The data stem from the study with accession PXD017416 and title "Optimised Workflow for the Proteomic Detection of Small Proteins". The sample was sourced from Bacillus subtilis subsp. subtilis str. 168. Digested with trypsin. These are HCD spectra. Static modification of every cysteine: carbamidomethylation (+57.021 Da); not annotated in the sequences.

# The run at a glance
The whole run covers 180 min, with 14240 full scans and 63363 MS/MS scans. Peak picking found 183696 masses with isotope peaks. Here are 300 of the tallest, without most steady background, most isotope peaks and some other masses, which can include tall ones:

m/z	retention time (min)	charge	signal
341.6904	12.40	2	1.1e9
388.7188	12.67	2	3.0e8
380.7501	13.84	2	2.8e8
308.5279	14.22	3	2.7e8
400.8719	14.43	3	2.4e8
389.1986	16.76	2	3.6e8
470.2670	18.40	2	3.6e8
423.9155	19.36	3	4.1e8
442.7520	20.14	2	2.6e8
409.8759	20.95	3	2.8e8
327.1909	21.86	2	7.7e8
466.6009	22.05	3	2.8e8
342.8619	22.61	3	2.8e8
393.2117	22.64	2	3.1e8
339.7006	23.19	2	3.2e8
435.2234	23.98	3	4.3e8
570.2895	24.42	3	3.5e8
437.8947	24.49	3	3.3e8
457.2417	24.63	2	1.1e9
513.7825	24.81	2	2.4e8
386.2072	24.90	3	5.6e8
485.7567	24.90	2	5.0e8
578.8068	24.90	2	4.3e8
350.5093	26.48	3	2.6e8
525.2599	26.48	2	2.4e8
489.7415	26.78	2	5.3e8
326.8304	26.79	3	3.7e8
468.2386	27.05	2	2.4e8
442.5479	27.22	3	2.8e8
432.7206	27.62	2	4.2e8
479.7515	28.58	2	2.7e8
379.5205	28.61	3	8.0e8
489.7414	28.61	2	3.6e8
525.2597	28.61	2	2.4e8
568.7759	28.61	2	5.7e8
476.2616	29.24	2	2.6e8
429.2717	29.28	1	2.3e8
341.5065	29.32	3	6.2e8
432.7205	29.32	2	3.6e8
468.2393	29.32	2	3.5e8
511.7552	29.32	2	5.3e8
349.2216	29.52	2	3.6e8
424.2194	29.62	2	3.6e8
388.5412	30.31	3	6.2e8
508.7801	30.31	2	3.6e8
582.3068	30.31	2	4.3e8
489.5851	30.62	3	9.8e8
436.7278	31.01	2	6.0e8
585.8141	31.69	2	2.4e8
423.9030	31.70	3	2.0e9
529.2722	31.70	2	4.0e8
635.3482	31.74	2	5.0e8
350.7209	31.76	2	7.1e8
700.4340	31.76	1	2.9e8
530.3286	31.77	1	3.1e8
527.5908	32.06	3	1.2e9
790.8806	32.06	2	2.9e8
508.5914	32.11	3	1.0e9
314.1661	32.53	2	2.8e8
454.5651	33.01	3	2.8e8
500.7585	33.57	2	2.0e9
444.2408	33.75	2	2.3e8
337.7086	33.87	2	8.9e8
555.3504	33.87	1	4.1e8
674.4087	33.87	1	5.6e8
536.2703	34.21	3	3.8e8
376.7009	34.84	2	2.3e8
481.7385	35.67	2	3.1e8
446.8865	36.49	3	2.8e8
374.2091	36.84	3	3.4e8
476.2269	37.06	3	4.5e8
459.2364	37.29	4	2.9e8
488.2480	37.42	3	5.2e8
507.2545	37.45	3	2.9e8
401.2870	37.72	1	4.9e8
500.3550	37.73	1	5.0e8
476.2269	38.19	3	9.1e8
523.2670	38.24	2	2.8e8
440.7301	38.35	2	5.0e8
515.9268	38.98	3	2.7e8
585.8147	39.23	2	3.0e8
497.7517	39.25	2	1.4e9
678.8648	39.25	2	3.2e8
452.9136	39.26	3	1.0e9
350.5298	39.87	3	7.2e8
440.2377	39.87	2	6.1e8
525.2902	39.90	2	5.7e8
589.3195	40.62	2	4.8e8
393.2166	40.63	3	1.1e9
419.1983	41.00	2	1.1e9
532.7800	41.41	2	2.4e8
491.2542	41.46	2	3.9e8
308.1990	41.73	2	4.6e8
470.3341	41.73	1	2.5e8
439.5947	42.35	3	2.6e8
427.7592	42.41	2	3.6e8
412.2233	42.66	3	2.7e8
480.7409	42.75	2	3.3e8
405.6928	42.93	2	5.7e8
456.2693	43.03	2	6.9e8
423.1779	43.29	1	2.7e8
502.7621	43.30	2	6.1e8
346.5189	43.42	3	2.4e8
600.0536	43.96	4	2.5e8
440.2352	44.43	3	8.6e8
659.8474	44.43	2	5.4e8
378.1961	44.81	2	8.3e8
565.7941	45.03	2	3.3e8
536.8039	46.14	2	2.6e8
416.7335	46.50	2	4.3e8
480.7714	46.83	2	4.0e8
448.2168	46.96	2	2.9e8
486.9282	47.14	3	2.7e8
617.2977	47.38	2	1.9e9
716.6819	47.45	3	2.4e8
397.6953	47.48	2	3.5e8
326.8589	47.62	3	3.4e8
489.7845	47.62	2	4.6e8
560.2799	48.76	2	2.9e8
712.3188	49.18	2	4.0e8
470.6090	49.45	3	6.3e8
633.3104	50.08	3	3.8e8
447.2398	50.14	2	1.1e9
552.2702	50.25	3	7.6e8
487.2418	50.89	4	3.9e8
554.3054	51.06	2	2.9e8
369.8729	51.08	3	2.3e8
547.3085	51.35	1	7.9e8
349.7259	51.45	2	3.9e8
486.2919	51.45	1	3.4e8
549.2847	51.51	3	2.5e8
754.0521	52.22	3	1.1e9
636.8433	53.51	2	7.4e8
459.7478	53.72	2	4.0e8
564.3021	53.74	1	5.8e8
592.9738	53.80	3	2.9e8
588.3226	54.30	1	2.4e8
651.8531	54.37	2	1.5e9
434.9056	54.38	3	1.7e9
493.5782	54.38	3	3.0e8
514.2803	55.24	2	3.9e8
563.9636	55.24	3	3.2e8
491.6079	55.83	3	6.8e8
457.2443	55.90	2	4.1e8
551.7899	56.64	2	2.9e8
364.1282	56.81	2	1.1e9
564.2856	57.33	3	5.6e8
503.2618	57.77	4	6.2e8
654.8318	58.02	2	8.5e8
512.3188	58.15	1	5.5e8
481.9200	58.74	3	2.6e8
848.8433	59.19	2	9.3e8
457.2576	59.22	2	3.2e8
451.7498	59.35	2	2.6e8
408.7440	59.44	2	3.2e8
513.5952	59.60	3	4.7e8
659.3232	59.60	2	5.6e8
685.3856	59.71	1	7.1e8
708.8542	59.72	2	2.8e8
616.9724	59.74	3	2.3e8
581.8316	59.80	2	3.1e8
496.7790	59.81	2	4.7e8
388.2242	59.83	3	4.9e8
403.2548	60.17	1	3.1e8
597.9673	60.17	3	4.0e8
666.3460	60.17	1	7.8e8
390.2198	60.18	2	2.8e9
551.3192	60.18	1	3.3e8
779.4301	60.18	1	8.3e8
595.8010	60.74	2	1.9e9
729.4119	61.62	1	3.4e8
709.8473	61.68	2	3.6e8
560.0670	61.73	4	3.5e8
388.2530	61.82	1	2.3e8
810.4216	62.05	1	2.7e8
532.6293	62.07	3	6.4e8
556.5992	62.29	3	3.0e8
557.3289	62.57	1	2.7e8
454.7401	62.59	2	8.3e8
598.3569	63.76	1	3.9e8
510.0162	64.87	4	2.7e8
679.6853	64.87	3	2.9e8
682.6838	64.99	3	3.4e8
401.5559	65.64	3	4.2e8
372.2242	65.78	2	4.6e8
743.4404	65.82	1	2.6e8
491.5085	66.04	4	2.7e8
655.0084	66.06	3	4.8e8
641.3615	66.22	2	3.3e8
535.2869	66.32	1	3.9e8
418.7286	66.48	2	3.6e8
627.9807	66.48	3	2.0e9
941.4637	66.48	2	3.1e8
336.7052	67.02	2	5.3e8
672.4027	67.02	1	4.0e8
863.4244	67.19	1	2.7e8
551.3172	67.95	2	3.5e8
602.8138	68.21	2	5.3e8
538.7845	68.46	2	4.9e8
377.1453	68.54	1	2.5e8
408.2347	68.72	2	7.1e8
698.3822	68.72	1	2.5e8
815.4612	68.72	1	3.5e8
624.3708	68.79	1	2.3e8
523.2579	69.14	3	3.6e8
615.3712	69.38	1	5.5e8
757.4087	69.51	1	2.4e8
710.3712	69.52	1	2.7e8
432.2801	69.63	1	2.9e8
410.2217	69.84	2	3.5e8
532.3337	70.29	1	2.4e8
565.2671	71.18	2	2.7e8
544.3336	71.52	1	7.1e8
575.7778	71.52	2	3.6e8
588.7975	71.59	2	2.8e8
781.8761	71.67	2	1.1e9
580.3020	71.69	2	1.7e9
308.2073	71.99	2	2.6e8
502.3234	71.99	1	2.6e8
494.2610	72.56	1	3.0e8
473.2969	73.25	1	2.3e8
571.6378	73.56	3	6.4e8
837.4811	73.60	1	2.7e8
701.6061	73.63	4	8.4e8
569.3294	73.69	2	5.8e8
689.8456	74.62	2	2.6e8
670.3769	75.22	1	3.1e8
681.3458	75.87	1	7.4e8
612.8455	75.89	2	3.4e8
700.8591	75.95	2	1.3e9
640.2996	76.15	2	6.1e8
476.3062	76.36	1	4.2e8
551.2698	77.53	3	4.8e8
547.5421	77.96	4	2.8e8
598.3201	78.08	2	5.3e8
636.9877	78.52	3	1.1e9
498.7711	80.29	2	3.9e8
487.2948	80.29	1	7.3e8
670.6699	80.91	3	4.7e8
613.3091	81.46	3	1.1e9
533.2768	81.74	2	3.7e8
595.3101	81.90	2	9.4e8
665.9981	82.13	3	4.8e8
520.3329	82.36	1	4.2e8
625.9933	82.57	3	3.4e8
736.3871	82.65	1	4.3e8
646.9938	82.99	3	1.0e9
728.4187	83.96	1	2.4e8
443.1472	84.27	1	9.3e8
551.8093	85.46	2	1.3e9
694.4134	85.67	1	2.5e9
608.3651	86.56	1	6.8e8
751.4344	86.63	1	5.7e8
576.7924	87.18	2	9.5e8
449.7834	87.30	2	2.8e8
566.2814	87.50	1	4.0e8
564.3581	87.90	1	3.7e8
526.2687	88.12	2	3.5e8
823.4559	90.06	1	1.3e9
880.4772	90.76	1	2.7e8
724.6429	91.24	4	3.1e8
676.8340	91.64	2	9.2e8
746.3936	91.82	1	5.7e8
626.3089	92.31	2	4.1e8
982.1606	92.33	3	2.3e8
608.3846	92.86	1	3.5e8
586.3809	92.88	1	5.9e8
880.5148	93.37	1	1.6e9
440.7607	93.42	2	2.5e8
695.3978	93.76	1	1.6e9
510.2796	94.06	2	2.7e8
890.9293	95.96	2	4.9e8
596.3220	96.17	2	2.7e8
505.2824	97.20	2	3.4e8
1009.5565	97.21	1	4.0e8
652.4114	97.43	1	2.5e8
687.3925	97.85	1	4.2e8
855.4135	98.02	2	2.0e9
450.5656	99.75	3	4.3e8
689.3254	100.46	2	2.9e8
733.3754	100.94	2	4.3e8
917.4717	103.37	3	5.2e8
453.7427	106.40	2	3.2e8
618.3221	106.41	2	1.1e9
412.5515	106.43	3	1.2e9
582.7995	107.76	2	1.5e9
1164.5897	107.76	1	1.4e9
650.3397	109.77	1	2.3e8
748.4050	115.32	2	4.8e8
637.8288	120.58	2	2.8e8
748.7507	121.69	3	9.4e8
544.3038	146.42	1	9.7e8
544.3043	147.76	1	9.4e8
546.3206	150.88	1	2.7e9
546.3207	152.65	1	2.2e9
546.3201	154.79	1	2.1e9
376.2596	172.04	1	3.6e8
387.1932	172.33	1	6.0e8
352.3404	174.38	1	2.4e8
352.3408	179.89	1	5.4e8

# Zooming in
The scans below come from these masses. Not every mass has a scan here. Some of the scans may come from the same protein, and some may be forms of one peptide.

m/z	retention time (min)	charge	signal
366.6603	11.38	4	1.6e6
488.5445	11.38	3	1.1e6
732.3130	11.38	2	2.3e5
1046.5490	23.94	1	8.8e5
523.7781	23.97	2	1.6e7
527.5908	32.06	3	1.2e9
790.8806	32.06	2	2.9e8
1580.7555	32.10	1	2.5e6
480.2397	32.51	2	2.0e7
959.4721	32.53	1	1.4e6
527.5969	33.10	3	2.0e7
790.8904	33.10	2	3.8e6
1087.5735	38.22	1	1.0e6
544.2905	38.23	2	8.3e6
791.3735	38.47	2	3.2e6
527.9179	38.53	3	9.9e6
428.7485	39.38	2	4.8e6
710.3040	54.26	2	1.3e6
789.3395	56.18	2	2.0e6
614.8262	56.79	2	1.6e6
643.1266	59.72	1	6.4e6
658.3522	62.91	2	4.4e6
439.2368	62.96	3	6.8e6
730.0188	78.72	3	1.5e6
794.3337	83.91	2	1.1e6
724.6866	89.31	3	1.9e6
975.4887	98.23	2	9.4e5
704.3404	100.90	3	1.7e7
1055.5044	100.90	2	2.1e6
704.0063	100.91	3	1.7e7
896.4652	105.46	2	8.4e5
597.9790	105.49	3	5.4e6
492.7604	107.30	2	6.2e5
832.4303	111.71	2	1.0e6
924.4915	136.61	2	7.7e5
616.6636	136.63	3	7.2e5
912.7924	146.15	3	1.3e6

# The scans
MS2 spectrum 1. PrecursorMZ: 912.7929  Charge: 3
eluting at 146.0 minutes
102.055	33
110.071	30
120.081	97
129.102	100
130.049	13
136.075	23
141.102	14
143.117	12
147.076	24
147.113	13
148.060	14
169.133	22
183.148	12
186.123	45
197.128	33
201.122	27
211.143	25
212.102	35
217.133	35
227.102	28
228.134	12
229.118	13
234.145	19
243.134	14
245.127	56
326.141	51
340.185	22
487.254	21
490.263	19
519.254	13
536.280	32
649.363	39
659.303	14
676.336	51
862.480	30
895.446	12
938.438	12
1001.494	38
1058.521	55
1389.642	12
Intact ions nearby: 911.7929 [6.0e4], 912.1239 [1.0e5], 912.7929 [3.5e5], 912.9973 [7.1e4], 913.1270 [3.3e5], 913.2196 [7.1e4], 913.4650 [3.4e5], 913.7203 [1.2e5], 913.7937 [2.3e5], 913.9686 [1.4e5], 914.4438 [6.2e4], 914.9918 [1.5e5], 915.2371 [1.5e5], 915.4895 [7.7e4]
Candidate sequences:
  NVPNNPIIPFIEGDGTGPDIWNAASK	90%
Protein: Isocitrate dehydrogenase [NADP] (icd, P39126)
Assignments: 129.102 (y1-H2O), 120.081 (imm(F)), 1058.521 (y10), 676.336 (y6), 186.123 (a2), 649.363 (PNNPII internal), 1001.494 (y9), 102.055 (imm(E)), 536.280 (PNNPI internal), 862.480 (b8), 487.254 (PFIE internal), 490.263 (y5), 234.145 (y2), 659.303 (y6-NH3), 147.113 (y1)

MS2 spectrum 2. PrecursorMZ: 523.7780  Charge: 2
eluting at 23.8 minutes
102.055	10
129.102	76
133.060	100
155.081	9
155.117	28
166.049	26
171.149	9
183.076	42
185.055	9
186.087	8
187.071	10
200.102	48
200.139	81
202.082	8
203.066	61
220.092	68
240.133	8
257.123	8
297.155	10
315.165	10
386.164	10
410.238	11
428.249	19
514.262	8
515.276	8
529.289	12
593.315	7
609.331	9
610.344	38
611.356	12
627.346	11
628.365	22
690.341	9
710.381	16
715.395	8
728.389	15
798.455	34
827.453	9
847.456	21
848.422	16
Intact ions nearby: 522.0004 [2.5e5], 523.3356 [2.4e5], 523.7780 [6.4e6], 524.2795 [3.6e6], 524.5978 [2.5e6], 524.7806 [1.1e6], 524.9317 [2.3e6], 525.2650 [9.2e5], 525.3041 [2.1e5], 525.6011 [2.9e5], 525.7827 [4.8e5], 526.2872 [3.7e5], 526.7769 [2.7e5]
Candidate sequences:
  AQGEKITVSN	99%
Protein: Isocitrate dehydrogenase [NADP] (icd, P39126)
Assignments: 133.060 (y1), 220.092 (y2), 203.066 (y2-NH3), 200.102 (b2), 183.076 (b2-NH3), 847.456 (y8), 428.249 (GEKI internal), 710.381 (b7-H2O), 728.389 (b7), 627.346 (b6), 386.164 (b4), 102.055 (imm(E)), 315.165 (GEK internal), 187.071 (GE internal), 297.155 (GEK-H2O internal), 827.453 (b8), 609.331 (b6-H2O), 257.123 (b3), 514.262 (b5), 202.082 (y2-H2O), 186.087 (QG internal), 515.276 (y5-H2O)

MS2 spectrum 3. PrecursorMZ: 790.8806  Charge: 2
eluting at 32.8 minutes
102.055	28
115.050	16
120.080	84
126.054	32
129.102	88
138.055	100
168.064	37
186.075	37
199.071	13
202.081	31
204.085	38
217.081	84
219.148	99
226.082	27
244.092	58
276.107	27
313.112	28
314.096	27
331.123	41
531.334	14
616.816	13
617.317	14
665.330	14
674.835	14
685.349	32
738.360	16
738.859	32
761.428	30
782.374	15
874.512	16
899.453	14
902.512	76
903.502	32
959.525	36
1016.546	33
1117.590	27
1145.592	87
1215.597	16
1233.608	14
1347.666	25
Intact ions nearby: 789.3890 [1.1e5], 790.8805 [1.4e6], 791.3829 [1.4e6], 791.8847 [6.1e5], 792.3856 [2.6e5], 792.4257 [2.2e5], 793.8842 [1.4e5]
Candidate sequences:
  FVKREEIGGESNES	99%
Protein: Large ribosomal subunit protein uL16 (rplP, P14577)
Assignments: 219.148 (a2), 1145.592 (b10), 217.081 (y2-H2O), 120.080 (imm(F)), 902.512 (b7), 244.092 (NE internal), 331.123 (y3-H2O), 959.525 (b8), 1016.546 (b9), 202.081 (SN internal), 102.055 (imm(E)), 1117.590 (a10), 226.082 (NE-H2O internal), 115.050 (GG internal), 1215.597 (b11-NH3), 738.360 (b13^2+), 874.512 (a7), 782.374 (precursor-NH3^2+), 617.317 (b11^2+ 13C), 531.334 (b4), 665.330 (b12-NH3^2+), 616.816 (b11^2+)

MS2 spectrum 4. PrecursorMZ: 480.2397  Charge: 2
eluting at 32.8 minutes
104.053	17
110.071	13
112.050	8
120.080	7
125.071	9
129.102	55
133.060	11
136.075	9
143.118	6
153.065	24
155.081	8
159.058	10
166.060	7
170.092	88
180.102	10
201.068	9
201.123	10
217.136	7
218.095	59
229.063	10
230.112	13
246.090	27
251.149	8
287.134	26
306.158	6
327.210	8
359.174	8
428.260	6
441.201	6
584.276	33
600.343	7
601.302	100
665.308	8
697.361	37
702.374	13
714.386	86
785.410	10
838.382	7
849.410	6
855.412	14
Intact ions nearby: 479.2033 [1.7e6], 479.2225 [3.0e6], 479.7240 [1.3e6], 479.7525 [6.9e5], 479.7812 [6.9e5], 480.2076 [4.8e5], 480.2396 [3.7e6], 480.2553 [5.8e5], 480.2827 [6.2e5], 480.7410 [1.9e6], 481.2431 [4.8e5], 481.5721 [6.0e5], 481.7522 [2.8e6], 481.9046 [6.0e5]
Candidate sequences:
  NMIGRTPGN	95%
Protein: Cell shape-determining protein MreB (mreB, Q01465)
Assignments: 601.302 (y6), 714.386 (y7), 218.095 (a2), 697.361 (y7-NH3), 584.276 (y6-NH3), 246.090 (b2), 287.134 (y3), 104.053 (imm(M)), 133.060 (y1), 229.063 (b2-NH3), 155.081 (PG internal), 327.210 (IGR internal), 359.174 (b3), 428.260 (IGRT internal)

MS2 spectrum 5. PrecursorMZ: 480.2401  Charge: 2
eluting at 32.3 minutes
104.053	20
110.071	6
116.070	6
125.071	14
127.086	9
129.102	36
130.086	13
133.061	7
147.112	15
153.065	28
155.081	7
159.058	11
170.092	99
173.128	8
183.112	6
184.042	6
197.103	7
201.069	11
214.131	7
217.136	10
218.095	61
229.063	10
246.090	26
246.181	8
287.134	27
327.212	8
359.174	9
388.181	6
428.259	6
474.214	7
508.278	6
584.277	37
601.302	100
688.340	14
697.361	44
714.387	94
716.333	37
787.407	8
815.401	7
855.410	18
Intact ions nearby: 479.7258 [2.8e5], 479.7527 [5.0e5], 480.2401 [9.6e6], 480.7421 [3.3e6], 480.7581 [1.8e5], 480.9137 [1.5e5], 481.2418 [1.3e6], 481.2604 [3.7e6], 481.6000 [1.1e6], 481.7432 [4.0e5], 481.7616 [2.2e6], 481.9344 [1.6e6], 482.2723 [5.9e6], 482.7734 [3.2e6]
The same precursor as scan 4. Recurring here: scan 4's b2, b3, y1, y3, y6 and y7.
Candidate sequences:
  NMIGRTPGN	98%
Protein: Cell shape-determining protein MreB (mreB, Q01465)
Assignments: 601.302 (y6), 714.387 (y7), 218.095 (a2), 697.361 (y7-NH3), 584.277 (y6-NH3), 287.134 (y3), 246.090 (b2), 104.053 (imm(M)), 229.063 (b2-NH3), 359.174 (b3), 127.086 (PG-CO internal), 327.212 (IGR internal), 214.131 (GR internal), 155.081 (PG internal), 133.061 (y1), 388.181 (y4), 428.259 (IGRT internal)

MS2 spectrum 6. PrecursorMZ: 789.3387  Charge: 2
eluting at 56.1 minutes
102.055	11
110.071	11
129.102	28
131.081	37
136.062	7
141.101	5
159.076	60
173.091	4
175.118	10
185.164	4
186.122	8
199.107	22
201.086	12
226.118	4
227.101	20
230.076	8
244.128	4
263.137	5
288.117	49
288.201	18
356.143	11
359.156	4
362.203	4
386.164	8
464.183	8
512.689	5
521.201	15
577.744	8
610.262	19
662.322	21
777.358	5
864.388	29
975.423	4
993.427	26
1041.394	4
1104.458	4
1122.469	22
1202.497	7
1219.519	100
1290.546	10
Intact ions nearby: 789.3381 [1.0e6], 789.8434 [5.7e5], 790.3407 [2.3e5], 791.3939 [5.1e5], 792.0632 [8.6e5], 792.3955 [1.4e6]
Candidate sequences:
  SAEAPEESDNMEIR	99%
Protein: Cell shape-determining protein MreB (mreB, Q01465)
Assignments: 1219.519 (y10), 159.076 (b2), 288.117 (b3), 131.081 (a2), 864.388 (y7), 993.427 (y8), 1122.469 (y9), 199.107 (PE-CO internal), 662.322 (y5), 227.101 (PE internal), 610.262 (y10^2+), 288.201 (y2), 201.086 (AE internal), 356.143 (PEE internal), 102.055 (imm(E)), 175.118 (y1), 1290.546 (y11), 230.076 (DN internal), 1202.497 (y10-NH3), 777.358 (y6), 359.156 (b4), 173.091 (AE-CO internal), 975.423 (y8-H2O), 1104.458 (y9-H2O)

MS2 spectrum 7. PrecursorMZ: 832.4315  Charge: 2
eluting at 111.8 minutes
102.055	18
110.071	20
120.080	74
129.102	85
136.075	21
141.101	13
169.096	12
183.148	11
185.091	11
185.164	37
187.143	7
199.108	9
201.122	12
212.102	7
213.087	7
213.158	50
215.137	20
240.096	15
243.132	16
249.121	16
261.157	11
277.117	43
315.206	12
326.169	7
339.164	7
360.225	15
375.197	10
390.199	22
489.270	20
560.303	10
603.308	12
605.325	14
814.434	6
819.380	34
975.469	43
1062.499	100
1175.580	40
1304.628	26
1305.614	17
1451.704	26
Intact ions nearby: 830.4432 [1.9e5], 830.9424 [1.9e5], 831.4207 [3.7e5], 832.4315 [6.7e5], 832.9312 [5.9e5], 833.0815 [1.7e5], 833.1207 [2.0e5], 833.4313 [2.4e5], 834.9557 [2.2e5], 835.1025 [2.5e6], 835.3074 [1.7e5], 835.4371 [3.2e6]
Candidate sequences:
  VLFEISGVSEEVARE	99%
Protein: Large ribosomal subunit protein uL16 (rplP, P14577)
Assignments: 1062.499 (y10), 120.080 (imm(F)), 213.158 (b2), 975.469 (y9), 277.117 (FE internal), 1175.580 (y11), 185.164 (a2), 819.380 (y7), 1304.628 (y12), 1451.704 (y13), 390.199 (LFE internal), 489.270 (b4), 215.137 (EI-CO internal), 102.055 (imm(E)), 249.121 (FE-CO internal), 243.132 (EI internal), 360.225 (b3), 603.308 (y5), 201.122 (IS internal), 261.157 (LF internal), 375.197 (y3)

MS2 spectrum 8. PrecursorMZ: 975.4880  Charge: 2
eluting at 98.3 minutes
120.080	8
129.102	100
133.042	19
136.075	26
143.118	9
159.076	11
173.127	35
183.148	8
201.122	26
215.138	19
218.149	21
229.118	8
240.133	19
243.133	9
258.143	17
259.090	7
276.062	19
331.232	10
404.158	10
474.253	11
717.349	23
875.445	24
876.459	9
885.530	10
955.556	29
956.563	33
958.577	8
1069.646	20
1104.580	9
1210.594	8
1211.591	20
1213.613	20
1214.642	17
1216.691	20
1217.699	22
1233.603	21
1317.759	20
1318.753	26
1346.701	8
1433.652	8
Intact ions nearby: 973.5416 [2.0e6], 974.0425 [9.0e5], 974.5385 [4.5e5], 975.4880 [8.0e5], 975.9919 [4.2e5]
Candidate sequences:
  SICDKIETIDDDTLIAK	85%
Protein: Uncharacterized protein YlaI (ylaI, O07633)
Assignments: 129.102 (y1-H2O), 173.127 (a2), 201.122 (b2), 875.445 (y15^2+), 717.349 (b6), 1233.603 (y11), 218.149 (y2), 133.042 (imm(C(cam))), 404.158 (CDK internal), 331.232 (y3), 1104.580 (y10), 1346.701 (y12)

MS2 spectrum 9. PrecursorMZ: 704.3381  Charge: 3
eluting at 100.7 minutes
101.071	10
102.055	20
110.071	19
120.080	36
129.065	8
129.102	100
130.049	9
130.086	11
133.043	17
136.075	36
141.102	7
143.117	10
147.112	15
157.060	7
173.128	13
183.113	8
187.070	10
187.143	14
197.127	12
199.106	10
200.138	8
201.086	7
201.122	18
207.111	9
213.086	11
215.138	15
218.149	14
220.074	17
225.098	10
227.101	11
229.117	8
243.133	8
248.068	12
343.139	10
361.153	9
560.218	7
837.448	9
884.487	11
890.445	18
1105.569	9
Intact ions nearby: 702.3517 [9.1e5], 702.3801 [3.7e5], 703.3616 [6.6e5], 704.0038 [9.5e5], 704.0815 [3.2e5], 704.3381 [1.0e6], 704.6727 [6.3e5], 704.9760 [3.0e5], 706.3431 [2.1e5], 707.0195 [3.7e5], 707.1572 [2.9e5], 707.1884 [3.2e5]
Candidate sequences:
  CSICDKIETIDDDTLIAK at M+1	90%
Protein: Uncharacterized protein YlaI (ylaI, O07633)
Assignments: 129.102 (y1-H2O), 102.055 (imm(E)), 890.445 (y8), 201.122 (y2-NH3), 133.043 (a1), 220.074 (a2), 147.112 (y1), 218.149 (y2), 248.068 (b2), 130.086 (y1-NH3), 343.139 (b3-H2O), 361.153 (b3), 200.138 (y2-H2O)

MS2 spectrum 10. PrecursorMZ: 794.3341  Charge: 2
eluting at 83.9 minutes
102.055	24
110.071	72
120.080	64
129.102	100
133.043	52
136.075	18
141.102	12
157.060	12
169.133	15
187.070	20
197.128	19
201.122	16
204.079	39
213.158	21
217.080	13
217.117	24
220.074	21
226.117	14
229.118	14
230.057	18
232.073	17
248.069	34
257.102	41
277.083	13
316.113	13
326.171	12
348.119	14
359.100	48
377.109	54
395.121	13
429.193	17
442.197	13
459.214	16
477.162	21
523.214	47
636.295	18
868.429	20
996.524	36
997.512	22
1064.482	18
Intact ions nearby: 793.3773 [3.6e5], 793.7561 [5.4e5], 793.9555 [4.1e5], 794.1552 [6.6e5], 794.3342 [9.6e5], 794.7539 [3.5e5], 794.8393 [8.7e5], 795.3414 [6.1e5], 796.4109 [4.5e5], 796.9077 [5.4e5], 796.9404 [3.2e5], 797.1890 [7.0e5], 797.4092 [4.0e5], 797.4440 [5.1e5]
Candidate sequences:
  CSEFGEELIKNM[Oxidation]D	99%
Protein: Isocitrate dehydrogenase [NADP] (icd, P39126)
Assignments: 120.080 (imm(F)), 377.109 (b3), 133.043 (a1), 359.100 (b3-H2O), 523.214 (y4), 248.069 (b2), 102.055 (imm(E)), 220.074 (a2), 1064.482 (y9), 230.057 (b2-H2O), 636.295 (y5), 429.193 (GEEL internal), 459.214 (y4-CH4SO), 316.113 (GEE internal), 217.080 (y2-CH4SO), 395.121 (y3)

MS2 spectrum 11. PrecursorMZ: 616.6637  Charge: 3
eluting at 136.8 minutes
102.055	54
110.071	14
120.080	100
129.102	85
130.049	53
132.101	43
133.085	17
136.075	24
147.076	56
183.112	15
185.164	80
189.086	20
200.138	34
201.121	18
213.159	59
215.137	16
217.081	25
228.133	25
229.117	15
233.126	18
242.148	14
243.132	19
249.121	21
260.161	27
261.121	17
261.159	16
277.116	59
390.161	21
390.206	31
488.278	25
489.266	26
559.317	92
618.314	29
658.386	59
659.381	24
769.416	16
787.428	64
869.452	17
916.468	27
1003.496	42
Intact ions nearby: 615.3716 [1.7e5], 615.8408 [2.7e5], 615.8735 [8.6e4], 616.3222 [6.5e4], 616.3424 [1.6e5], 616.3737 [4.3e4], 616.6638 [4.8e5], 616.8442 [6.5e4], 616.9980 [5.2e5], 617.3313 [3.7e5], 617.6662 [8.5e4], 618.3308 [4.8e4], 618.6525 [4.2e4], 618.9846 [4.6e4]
Against scan 7, the neutral mass is about 184.12 Da heavier. Recurring here: that scan's b2 and b4. Moved by the same mass: scan 7's y3 to 559.317 (y5 here), y5 to 787.428 (y7 here), y7 to 1003.496 (y9 here).
Candidate sequences:
  VLFEISGVSEEVAREAL	99%
Protein: Large ribosomal subunit protein uL16 (rplP, P14577)
Assignments: 120.080 (imm(F)), 559.317 (y5), 185.164 (a2), 787.428 (y7), 213.159 (b2), 277.116 (FE internal), 658.386 (y6), 102.055 (imm(E)), 132.101 (y1), 1003.496 (y9), 916.468 (y8), 489.266 (b4), 217.081 (SE internal), 488.278 (y4), 249.121 (FE-CO internal), 189.086 (SE-CO internal), 243.132 (EI internal), 201.121 (IS internal), 769.416 (y7-H2O), 261.159 (LF internal), 215.137 (EI-CO internal), 183.112 (IS-H2O internal), 229.117 (EV internal)

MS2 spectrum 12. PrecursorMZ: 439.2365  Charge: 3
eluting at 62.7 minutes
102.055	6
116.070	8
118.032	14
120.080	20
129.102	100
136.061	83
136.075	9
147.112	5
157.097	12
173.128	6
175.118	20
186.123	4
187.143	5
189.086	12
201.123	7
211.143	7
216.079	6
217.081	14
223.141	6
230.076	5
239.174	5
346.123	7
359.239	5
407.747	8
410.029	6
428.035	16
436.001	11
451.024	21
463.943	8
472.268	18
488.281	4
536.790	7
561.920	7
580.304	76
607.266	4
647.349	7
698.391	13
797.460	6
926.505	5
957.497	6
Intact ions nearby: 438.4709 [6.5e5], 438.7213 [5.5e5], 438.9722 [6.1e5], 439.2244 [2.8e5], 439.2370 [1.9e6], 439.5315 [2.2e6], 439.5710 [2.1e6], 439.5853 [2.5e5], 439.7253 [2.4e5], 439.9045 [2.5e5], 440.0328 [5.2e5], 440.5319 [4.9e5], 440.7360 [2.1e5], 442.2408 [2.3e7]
Candidate sequences:
  GVSEEVAREALR	99%
Protein: Large ribosomal subunit protein uL16 (rplP, P14577)
Assignments: 129.102 (a2), 580.304 (y10^2+), 175.118 (y1), 472.268 (y8^2+), 217.081 (SE internal), 698.391 (y6-NH3), 189.086 (SE-CO internal), 157.097 (b2), 407.747 (y7^2+), 536.790 (y9^2+), 346.123 (SEE internal), 102.055 (imm(E)), 797.460 (y7-NH3), 926.505 (y8-NH3), 359.239 (y3), 488.281 (y4)

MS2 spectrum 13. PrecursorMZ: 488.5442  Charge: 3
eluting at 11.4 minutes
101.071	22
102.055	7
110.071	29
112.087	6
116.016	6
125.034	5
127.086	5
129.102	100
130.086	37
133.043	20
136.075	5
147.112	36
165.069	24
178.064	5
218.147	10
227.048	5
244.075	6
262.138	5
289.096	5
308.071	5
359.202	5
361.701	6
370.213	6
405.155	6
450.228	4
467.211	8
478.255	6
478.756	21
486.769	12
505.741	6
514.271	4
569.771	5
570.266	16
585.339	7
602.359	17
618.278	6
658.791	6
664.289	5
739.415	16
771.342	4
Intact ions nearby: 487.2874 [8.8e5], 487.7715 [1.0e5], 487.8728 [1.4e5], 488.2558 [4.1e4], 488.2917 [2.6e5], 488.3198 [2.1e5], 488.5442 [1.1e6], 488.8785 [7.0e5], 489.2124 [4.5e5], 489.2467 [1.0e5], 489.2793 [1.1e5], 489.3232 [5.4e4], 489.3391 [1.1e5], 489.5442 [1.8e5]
Candidate sequences:
  M[Oxidation]CQECHDRIAK	99%
Protein: Uncharacterized protein YlaI (ylaI, O07633)
Assignments: 129.102 (y1-H2O), 130.086 (y1-NH3), 147.112 (y1), 110.071 (imm(H)), 101.071 (imm(Q)), 133.043 (imm(C(cam))), 602.359 (y5), 570.266 (y9-NH3^2+), 739.415 (y6), 218.147 (y2), 467.211 (precursor-CH4SO^3+), 102.055 (imm(E)), 361.701 (y6-NH3^2+), 370.213 (y6^2+), 244.075 (b2-CH4SO), 505.741 (y8-H2O^2+), 112.087 (imm(R-NH3)), 658.791 (y10^2+), 308.071 (b2), 289.096 (CQ internal), 569.771 (y9-H2O^2+), 450.228 (y7^2+)

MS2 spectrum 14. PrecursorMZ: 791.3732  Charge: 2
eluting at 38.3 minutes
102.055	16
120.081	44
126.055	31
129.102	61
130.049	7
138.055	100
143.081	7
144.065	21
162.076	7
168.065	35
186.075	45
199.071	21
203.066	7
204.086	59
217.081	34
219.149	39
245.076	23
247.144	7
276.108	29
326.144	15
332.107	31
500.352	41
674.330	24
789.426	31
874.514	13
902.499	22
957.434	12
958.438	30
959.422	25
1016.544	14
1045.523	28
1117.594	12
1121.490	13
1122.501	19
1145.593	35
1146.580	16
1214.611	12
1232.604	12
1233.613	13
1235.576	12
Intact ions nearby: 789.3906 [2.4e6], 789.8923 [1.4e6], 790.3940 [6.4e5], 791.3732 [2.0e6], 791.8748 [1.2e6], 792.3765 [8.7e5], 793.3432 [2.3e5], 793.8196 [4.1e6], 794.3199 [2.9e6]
Compared with scan 3, the neutral mass is about 0.99 Da heavier. The peaks in common include scan 3's b7, b9 and b10.
Candidate sequences:
  FVKREEIGGESN[Deamidated]ES	95%
Protein: Large ribosomal subunit protein uL16 (rplP, P14577)
Assignments: 120.081 (imm(F)), 219.149 (a2), 1145.593 (b10), 217.081 (y2-H2O), 789.426 (b6), 332.107 (y3-H2O), 674.330 (b12^2+), 902.499 (b7), 102.055 (imm(E)), 1016.544 (b9), 874.514 (a7), 1117.594 (a10), 1214.611 (b11-H2O), 247.144 (b2)

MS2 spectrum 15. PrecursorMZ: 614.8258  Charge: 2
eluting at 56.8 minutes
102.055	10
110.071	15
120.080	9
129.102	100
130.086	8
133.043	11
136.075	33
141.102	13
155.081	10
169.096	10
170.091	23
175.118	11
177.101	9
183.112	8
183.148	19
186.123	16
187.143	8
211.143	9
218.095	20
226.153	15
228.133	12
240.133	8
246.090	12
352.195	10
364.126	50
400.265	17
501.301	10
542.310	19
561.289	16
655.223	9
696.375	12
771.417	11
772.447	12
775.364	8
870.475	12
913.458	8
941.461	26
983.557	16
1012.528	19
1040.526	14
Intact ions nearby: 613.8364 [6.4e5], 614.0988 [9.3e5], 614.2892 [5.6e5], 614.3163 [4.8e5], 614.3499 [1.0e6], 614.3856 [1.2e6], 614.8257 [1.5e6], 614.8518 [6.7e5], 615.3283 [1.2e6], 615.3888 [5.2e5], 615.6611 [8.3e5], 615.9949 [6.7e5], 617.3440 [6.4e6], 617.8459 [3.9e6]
Against scan 5, the neutral mass is about 269.17 Da heavier. Recurring here: scan 5's b2. Shifted by that mass: that scan's y6 to 870.475 (y9 here), y7 to 983.557 (y10 here).
Candidate sequences:
  NMIGRTPGNVVA	80%
Protein: Cell shape-determining protein MreB (mreB, Q01465), if the peptide is right
Assignments: 941.461 (b9), 218.095 (a2), 1012.528 (a10), 983.557 (y10), 1040.526 (b10), 870.475 (y9), 246.090 (b2), 913.458 (a9)

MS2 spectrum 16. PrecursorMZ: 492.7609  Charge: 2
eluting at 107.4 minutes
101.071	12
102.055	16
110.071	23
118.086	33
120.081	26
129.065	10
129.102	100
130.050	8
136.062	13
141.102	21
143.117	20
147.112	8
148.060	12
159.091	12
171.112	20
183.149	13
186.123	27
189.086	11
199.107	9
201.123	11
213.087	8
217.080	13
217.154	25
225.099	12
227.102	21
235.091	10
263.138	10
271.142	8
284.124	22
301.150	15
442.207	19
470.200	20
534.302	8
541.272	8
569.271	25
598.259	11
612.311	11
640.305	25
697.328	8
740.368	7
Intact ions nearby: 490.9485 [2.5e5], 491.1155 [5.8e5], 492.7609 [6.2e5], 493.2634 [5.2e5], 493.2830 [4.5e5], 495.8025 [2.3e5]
Candidate sequences:
  GAPEGWVAVV	99%
Protein: Large ribosomal subunit protein uL16 (rplP, P14577)
Assignments: 118.086 (y1), 217.154 (y2), 102.055 (imm(E)), 101.071 (a2), 159.091 (imm(W)), 598.259 (b6), 129.065 (b2), 697.328 (b7)

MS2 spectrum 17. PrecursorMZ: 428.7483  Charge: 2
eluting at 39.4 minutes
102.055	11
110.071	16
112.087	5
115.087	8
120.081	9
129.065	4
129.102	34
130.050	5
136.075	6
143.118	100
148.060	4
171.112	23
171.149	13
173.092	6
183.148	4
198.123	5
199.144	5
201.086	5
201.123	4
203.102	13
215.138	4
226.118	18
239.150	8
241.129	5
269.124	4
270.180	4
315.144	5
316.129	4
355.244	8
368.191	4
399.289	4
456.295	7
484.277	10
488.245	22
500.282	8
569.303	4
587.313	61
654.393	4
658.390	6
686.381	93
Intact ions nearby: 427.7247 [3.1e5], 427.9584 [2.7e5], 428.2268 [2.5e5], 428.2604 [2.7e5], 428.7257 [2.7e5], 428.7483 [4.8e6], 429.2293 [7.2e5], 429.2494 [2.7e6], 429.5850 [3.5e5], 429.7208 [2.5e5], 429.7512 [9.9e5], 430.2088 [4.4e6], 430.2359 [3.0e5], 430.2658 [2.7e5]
Candidate sequences:
  GIVVREPS	95%
Protein: Cell shape-determining protein MreB (mreB, Q01465)
Assignments: 143.118 (a2), 686.381 (y6), 587.313 (y5), 171.112 (b2), 488.245 (y4), 171.149 (VV-CO internal), 203.102 (y2), 102.055 (imm(E)), 355.244 (VVR internal), 199.144 (VV internal), 112.087 (imm(R-NH3)), 569.303 (y5-H2O), 270.180 (b3), 654.393 (b6)

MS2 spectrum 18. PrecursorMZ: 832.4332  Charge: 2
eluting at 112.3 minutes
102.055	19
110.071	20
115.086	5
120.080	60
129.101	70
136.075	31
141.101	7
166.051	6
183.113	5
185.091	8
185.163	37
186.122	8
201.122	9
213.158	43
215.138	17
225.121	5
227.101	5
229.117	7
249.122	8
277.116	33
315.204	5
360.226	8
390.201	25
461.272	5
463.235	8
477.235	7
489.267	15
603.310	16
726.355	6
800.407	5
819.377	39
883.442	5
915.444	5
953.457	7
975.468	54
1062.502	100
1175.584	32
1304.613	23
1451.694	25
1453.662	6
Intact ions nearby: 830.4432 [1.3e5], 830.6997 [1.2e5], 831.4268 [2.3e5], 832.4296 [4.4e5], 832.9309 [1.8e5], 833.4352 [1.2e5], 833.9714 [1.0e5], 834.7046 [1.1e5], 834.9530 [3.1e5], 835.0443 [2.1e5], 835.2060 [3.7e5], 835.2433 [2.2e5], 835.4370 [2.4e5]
The same precursor as scan 7. The peaks in common include scan 7's b4, y5, y7, y9, y10, y11, y12 and y13.
Candidate sequences:
  VLFEISGVSEEVARE	99%
Protein: Large ribosomal subunit protein uL16 (rplP, P14577)
Assignments: 1062.502 (y10), 120.080 (imm(F)), 975.468 (y9), 213.158 (b2), 819.377 (y7), 185.163 (a2), 277.116 (FE internal), 1175.584 (y11), 390.201 (LFE internal), 1451.694 (y13), 1304.613 (y12), 102.055 (imm(E)), 603.310 (y5), 489.267 (b4), 201.122 (IS internal), 249.122 (FE-CO internal), 360.226 (b3), 229.117 (EV internal), 726.355 (y13^2+), 183.113 (IS-H2O internal), 461.272 (a4)

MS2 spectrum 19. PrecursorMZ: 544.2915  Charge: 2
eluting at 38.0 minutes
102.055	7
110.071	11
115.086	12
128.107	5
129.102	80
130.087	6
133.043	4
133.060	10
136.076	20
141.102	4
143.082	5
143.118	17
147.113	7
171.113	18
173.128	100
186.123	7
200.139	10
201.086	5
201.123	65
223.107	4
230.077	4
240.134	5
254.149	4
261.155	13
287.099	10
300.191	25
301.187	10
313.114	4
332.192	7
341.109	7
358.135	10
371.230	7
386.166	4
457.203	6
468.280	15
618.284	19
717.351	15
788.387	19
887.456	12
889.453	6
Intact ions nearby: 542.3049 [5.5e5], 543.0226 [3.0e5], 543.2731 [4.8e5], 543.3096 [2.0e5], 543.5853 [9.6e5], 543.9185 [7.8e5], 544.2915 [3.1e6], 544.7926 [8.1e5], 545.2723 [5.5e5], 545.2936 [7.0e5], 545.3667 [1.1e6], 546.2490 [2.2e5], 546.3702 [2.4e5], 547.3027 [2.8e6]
Candidate sequences:
  SIVAVGNDAKN	99%
Protein: Cell shape-determining protein MreB (mreB, Q01465)
Assignments: 173.128 (a2), 201.123 (b2), 300.191 (b3), 618.284 (y6), 788.387 (y8), 171.113 (VA internal), 143.118 (VA-CO internal), 717.351 (y7), 261.155 (y2), 887.456 (y9), 358.135 (GNDA internal), 200.139 (AK internal), 287.099 (GND internal), 133.060 (y1), 371.230 (b4), 332.192 (y3), 386.166 (VGND internal), 230.077 (ND internal)

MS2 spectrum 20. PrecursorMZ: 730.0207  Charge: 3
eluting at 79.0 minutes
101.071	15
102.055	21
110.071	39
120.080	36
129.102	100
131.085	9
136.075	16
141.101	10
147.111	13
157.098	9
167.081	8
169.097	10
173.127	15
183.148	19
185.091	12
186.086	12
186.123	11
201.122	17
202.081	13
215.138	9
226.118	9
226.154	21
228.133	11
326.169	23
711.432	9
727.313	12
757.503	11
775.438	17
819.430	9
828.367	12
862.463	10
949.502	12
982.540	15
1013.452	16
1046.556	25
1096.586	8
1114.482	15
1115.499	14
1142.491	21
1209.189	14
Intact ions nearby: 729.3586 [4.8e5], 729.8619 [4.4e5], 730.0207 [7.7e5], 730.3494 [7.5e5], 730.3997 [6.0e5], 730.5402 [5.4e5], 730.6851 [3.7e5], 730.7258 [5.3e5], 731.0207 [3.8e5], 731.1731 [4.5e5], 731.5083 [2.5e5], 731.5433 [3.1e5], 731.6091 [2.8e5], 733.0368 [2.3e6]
Candidate sequences:
  MREYFTGQEPSSPSM[Oxidation]ALLK	90%
Protein: Bacilliredoxin BrxA (brxA, P54170)
Assignments: 129.102 (y1-H2O), 120.080 (imm(F)), 1046.556 (y10), 102.055 (imm(E)), 1142.491 (b9), 775.438 (y7), 136.075 (imm(Y)), 1013.452 (b8), 101.071 (imm(Q)), 147.111 (y1), 949.502 (y9), 727.313 (b5), 828.367 (b6), 862.463 (y8)

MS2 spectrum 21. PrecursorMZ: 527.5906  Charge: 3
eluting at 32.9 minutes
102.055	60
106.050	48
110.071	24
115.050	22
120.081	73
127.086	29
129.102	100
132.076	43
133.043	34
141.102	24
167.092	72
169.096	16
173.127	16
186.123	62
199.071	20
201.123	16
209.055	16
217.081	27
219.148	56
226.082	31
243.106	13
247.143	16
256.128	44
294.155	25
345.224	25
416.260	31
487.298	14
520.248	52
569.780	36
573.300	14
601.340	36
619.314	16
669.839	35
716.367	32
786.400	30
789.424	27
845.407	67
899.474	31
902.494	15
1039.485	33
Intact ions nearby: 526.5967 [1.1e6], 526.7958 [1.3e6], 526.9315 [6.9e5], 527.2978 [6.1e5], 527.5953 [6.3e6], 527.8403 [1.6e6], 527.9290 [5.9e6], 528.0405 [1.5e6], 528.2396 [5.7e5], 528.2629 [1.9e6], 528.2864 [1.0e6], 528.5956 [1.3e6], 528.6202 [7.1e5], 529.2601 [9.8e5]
Candidate sequences:
  FVKREEIGGESNES	90%
Protein: Large ribosomal subunit protein uL16 (rplP, P14577)
Assignments: 120.081 (imm(F)), 102.055 (imm(E)), 219.148 (a2), 106.050 (y1), 789.424 (b6), 217.081 (y2-H2O), 247.143 (b2), 573.300 (b10^2+)

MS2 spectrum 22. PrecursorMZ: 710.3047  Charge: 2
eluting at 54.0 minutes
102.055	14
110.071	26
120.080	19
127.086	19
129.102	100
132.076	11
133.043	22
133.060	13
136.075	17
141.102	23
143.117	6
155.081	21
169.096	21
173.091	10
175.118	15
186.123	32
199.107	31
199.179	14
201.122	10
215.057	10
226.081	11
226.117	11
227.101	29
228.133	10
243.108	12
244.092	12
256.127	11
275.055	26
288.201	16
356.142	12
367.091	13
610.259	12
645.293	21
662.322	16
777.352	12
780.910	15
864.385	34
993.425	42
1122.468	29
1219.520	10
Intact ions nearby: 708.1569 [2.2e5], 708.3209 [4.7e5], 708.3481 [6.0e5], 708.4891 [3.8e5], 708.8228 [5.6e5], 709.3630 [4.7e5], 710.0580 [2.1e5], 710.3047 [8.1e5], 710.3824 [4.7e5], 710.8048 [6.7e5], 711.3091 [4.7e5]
Relative to scan 6, the neutral mass is about 158.07 Da lighter. The peaks in common include that scan's y2, y5, y6, y7, y8, y9, y10 and y10^2+.
Candidate sequences:
  EAPEESDNMEIR	99%
Protein: Cell shape-determining protein MreB (mreB, Q01465)
Assignments: 993.425 (y8), 864.385 (y7), 1122.468 (y9), 645.293 (y5-NH3), 662.322 (y5), 288.201 (y2), 175.118 (y1), 102.055 (a1), 356.142 (PEE internal), 610.259 (y10^2+), 777.352 (y6), 1219.520 (y10), 173.091 (a2)

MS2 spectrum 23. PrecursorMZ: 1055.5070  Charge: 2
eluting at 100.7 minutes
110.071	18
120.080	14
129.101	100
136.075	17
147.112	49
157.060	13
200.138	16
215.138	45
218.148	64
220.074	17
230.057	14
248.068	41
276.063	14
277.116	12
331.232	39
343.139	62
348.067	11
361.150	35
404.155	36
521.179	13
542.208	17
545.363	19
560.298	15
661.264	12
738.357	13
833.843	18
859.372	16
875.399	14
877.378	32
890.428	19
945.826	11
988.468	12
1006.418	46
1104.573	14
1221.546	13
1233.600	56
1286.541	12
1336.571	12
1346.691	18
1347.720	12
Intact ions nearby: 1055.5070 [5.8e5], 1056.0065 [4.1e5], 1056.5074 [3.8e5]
Relative to scan 8, this peptide measures about 160.04 Da heavier. Recurring here: scan 8's y2, y3, y10, y11 and y12. Moved by the same mass: scan 8's b2 to 361.150 (b3 here), b6 to 877.378 (b7 here).
Candidate sequences:
  CSICDKIETIDDDTLIAK	99%
Protein: Uncharacterized protein YlaI (ylaI, O07633)
Assignments: 129.101 (y1-H2O), 218.148 (y2), 343.139 (b3-H2O), 1233.600 (y11), 147.112 (y1), 1006.418 (b8), 215.138 (TI internal), 248.068 (b2), 331.232 (y3), 404.155 (CDK internal), 361.150 (b3), 877.378 (b7), 890.428 (y8), 545.363 (y5), 1346.691 (y12), 833.843 (b14^2+), 220.074 (a2), 859.372 (b7-H2O), 200.138 (y2-H2O), 1104.573 (y10), 230.057 (b2-H2O), 276.063 (CD internal), 521.179 (b4)

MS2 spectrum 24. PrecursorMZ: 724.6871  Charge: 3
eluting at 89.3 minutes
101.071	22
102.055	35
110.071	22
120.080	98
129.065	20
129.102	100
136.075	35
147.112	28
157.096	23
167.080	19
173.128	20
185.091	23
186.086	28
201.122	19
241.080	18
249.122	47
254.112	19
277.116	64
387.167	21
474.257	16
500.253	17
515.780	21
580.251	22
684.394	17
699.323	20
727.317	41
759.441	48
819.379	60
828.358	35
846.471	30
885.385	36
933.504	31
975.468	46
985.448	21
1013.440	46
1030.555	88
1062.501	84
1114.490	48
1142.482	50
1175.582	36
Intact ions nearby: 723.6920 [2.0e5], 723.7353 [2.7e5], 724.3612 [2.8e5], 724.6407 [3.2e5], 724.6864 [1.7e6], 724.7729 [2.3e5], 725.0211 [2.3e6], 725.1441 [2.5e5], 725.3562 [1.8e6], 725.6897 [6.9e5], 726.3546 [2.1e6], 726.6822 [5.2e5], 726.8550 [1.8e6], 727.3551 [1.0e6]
Compared with scan 20, the neutral mass is about 16.00 Da lighter. Shared peaks include scan 20's b5, b6, b8, b9 and y1. Shifted by that mass: scan 20's y7 to 759.441, y8 to 846.471, y9 to 933.504, y10 to 1030.555.
Candidate sequences:
  MREYFTGQEPSSPSMALLK	99%
Protein: Bacilliredoxin BrxA (brxA, P54170)
Assignments: 129.102 (y1-H2O), 120.080 (imm(F)), 1030.555 (y10), 1142.482 (b9), 759.441 (y7), 1114.490 (a9), 249.122 (FT internal), 1013.440 (b8), 727.317 (b5), 885.385 (b7), 828.358 (b6), 136.075 (imm(Y)), 102.055 (imm(E)), 933.504 (y9), 846.471 (y8), 186.086 (GQ internal), 147.112 (y1), 185.091 (PS internal), 157.096 (PS-CO internal), 580.251 (b4), 101.071 (imm(Q)), 387.167 (PSMA internal), 515.780 (y10^2+), 985.448 (a8), 699.323 (a5), 167.080 (PS-H2O internal), 500.253 (PSMAL internal)

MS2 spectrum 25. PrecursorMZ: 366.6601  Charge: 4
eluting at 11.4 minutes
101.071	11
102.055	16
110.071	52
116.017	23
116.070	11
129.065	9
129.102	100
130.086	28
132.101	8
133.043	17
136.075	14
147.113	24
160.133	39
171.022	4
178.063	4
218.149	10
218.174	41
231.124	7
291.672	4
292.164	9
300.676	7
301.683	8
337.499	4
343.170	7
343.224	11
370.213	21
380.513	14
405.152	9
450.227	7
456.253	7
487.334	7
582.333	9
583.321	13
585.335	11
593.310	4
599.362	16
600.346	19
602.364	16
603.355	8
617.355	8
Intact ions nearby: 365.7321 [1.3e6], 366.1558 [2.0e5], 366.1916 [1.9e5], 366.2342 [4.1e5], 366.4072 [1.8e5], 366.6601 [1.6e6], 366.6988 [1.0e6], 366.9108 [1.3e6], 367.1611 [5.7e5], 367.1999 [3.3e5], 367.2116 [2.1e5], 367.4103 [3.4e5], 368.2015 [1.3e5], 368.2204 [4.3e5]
Same neutral mass as scan 13, in a different charge state and at about the same time. Recurring here: scan 13's y1, y2, y5, y6^2+ and y7^2+.
Candidate sequences:
  M[Oxidation]CQECHDRIAK	99%
Protein: Uncharacterized protein YlaI (ylaI, O07633)
Assignments: 129.102 (y1-H2O), 110.071 (imm(H)), 130.086 (y1-NH3), 147.113 (y1), 370.213 (y6^2+), 133.043 (imm(C(cam))), 602.364 (y5), 102.055 (imm(E)), 585.335 (y5-NH3), 101.071 (imm(Q)), 218.149 (y2), 301.683 (y5^2+), 450.227 (y7^2+), 487.334 (y4), 456.253 (DRIA internal)

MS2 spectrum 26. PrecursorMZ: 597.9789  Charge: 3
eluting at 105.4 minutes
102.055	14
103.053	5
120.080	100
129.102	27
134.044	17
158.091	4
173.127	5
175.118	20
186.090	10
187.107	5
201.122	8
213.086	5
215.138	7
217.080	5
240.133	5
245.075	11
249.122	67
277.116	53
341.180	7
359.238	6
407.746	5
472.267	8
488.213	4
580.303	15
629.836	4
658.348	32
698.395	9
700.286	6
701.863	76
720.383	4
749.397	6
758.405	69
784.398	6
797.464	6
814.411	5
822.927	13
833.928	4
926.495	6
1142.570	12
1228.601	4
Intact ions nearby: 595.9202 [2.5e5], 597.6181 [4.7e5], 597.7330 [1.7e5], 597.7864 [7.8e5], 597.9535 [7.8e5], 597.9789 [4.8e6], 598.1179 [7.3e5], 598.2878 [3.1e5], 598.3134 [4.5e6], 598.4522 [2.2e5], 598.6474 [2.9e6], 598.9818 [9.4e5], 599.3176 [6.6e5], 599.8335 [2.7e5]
Compared with scan 12, this peptide measures about 476.23 Da heavier. The peaks in common include that scan's y1, y3, y7^2+, y8^2+ and y10^2+.
Candidate sequences:
  FEISGVSEEVAREALR	99%
Protein: Large ribosomal subunit protein uL16 (rplP, P14577)
Assignments: 120.080 (imm(F)), 701.863 (y13^2+), 758.405 (y14^2+), 249.122 (a2), 277.116 (b2), 658.348 (y12^2+), 175.118 (y1), 580.303 (y10^2+), 102.055 (imm(E)), 822.927 (y15^2+), 1142.570 (y10-NH3), 698.395 (y6-NH3), 472.267 (y8^2+), 201.122 (IS internal), 797.464 (y7-NH3), 749.397 (y14-H2O^2+), 359.238 (y3), 926.495 (y8-NH3), 187.107 (VS internal), 407.746 (y7^2+), 814.411 (y15-NH3^2+), 173.127 (IS-CO internal), 217.080 (SE internal), 158.091 (y1-NH3), 629.836 (y11^2+)

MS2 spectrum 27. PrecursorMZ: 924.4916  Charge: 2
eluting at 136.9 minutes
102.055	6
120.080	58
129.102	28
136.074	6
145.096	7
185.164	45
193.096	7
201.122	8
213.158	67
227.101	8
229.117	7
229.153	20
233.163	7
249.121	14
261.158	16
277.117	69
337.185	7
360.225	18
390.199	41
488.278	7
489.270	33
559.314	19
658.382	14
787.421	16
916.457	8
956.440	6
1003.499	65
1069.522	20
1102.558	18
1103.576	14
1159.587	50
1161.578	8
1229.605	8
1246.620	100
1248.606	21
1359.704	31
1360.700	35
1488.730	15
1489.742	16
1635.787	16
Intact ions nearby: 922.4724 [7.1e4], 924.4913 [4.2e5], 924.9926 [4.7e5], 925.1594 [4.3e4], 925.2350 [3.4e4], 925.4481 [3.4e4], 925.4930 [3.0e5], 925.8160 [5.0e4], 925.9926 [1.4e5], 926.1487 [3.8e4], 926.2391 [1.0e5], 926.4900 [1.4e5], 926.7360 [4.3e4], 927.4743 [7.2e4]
The same neutral mass as scan 11, in a different charge state and at about the same time. Recurring here: scan 11's b2, b4, y4, y5, y6, y7, y8 and y9.
Candidate sequences:
  VLFEISGVSEEVAREAL	99%
Protein: Large ribosomal subunit protein uL16 (rplP, P14577)
Assignments: 1246.620 (y12), 277.117 (FE internal), 213.158 (b2), 1003.499 (y9), 120.080 (imm(F)), 1159.587 (y11), 185.164 (a2), 390.199 (LFE internal), 1360.700 (b13), 489.270 (b4), 1359.704 (y13), 559.314 (y5), 1102.558 (y10), 360.225 (b3), 787.421 (y7), 1635.787 (y15), 261.158 (LF internal), 1489.742 (y14 13C), 1488.730 (y14), 249.121 (FE-CO internal), 658.382 (y6), 916.457 (y8), 201.122 (IS internal), 1229.605 (y12-NH3), 233.163 (LF-CO internal), 488.278 (y4), 229.117 (EV internal), 102.055 (imm(E))

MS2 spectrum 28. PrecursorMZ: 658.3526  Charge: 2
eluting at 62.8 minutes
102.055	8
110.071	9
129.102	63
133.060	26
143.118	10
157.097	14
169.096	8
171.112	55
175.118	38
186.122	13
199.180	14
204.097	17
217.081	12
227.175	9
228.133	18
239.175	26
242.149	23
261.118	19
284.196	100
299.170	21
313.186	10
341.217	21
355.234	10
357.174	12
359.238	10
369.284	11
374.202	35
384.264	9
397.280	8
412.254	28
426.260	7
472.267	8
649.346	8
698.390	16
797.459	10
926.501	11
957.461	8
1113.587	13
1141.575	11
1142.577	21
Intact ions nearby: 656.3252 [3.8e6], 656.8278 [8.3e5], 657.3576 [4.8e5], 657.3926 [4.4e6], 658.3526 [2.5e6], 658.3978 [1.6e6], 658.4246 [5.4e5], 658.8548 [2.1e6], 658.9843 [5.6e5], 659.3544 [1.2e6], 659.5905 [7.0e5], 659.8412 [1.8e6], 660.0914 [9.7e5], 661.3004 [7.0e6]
The same neutral mass as scan 12, in a different charge state and at about the same time. Shared peaks include that scan's b2, y1, y3 and y8^2+.
Candidate sequences:
  GVSEEVAREALR	80%
Protein: Large ribosomal subunit protein uL16 (rplP, P14577), if the peptide is right
Assignments: 129.102 (a2), 175.118 (y1), 1142.577 (y10-NH3), 698.390 (y6-NH3), 157.097 (b2), 1113.587 (a11), 1141.575 (b11), 926.501 (y8-NH3), 359.238 (y3), 797.459 (y7-NH3), 649.346 (precursor-H2O^2+), 102.055 (imm(E)), 472.267 (y8^2+), 957.461 (b9)

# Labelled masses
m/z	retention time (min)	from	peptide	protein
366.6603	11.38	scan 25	M[Oxidation]CQECHDRIAK	ylaI
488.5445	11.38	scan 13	M[Oxidation]CQECHDRIAK	ylaI
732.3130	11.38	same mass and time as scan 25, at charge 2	M[Oxidation]CQECHDRIAK	ylaI
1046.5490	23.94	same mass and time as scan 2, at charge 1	AQGEKITVSN	icd
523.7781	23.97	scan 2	AQGEKITVSN	icd
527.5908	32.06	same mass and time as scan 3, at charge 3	FVKREEIGGESNES	rplP
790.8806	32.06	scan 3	FVKREEIGGESNES	rplP
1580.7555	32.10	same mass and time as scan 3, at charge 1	FVKREEIGGESNES	rplP
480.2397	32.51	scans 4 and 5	NMIGRTPGN	mreB
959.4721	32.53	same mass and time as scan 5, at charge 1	NMIGRTPGN	mreB
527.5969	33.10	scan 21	FVKREEIGGESNES	rplP
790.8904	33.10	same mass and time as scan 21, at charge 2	FVKREEIGGESNES	rplP
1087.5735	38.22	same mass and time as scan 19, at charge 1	SIVAVGNDAKN	mreB
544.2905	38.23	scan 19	SIVAVGNDAKN	mreB
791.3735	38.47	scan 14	FVKREEIGGESN[Deamidated]ES	rplP
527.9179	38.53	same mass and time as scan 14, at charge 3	FVKREEIGGESN[Deamidated]ES	rplP
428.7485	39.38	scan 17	GIVVREPS	mreB
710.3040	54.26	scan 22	EAPEESDNMEIR	mreB
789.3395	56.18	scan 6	SAEAPEESDNMEIR	mreB
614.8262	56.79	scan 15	NMIGRTPGNVVA (uncertain)	mreB, if the peptide is right
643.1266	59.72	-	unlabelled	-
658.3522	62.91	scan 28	GVSEEVAREALR (uncertain)	rplP, if the peptide is right
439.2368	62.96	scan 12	GVSEEVAREALR	rplP
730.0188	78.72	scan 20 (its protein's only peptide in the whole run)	MREYFTGQEPSSPSM[Oxidation]ALLK	brxA (rests on one peptide)
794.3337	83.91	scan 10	CSEFGEELIKNM[Oxidation]D	icd
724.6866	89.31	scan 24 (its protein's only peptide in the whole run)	MREYFTGQEPSSPSMALLK	brxA (rests on one peptide)
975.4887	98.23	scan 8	SICDKIETIDDDTLIAK	ylaI
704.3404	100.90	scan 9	CSICDKIETIDDDTLIAK at M+1	ylaI
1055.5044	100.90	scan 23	CSICDKIETIDDDTLIAK	ylaI
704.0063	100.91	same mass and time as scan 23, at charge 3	CSICDKIETIDDDTLIAK	ylaI
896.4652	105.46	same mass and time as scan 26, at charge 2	FEISGVSEEVAREALR	rplP
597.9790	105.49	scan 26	FEISGVSEEVAREALR	rplP
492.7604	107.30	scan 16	GAPEGWVAVV	rplP
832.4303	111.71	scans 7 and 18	VLFEISGVSEEVARE	rplP
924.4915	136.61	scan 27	VLFEISGVSEEVAREAL	rplP
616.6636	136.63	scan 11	VLFEISGVSEEVAREAL	rplP
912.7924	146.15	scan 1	NVPNNPIIPFIEGDGTGPDIWNAASK	icd

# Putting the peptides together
- Scans 1, 2 and 10: 3 peptides of Isocitrate dehydrogenase [NADP] (icd, P39126). These scans cover residues 2-11, 15-40 and 411-423 of its 423 residues.
- Scans 3, 7, 11, 12, 14, 16, 18, 21, 26 and 27: 6 peptides of Large ribosomal subunit protein uL16 (rplP, P14577). These scans cover residues 88-97, 102-119 and 131-144 of its 144 residues. Scan 28 may belong here too.
- Scans 4, 5, 6, 17, 19 and 22: 5 peptides of Cell shape-determining protein MreB (mreB, Q01465). These scans cover residues 26-33, 43-61 and 217-230 of its 337 residues. Scan 15 may belong here too.
- Scans 8, 9, 13, 23 and 25: 3 peptides of Uncharacterized protein YlaI (ylaI, O07633). These scans cover residues 6-23 and 34-44 of its 69 residues.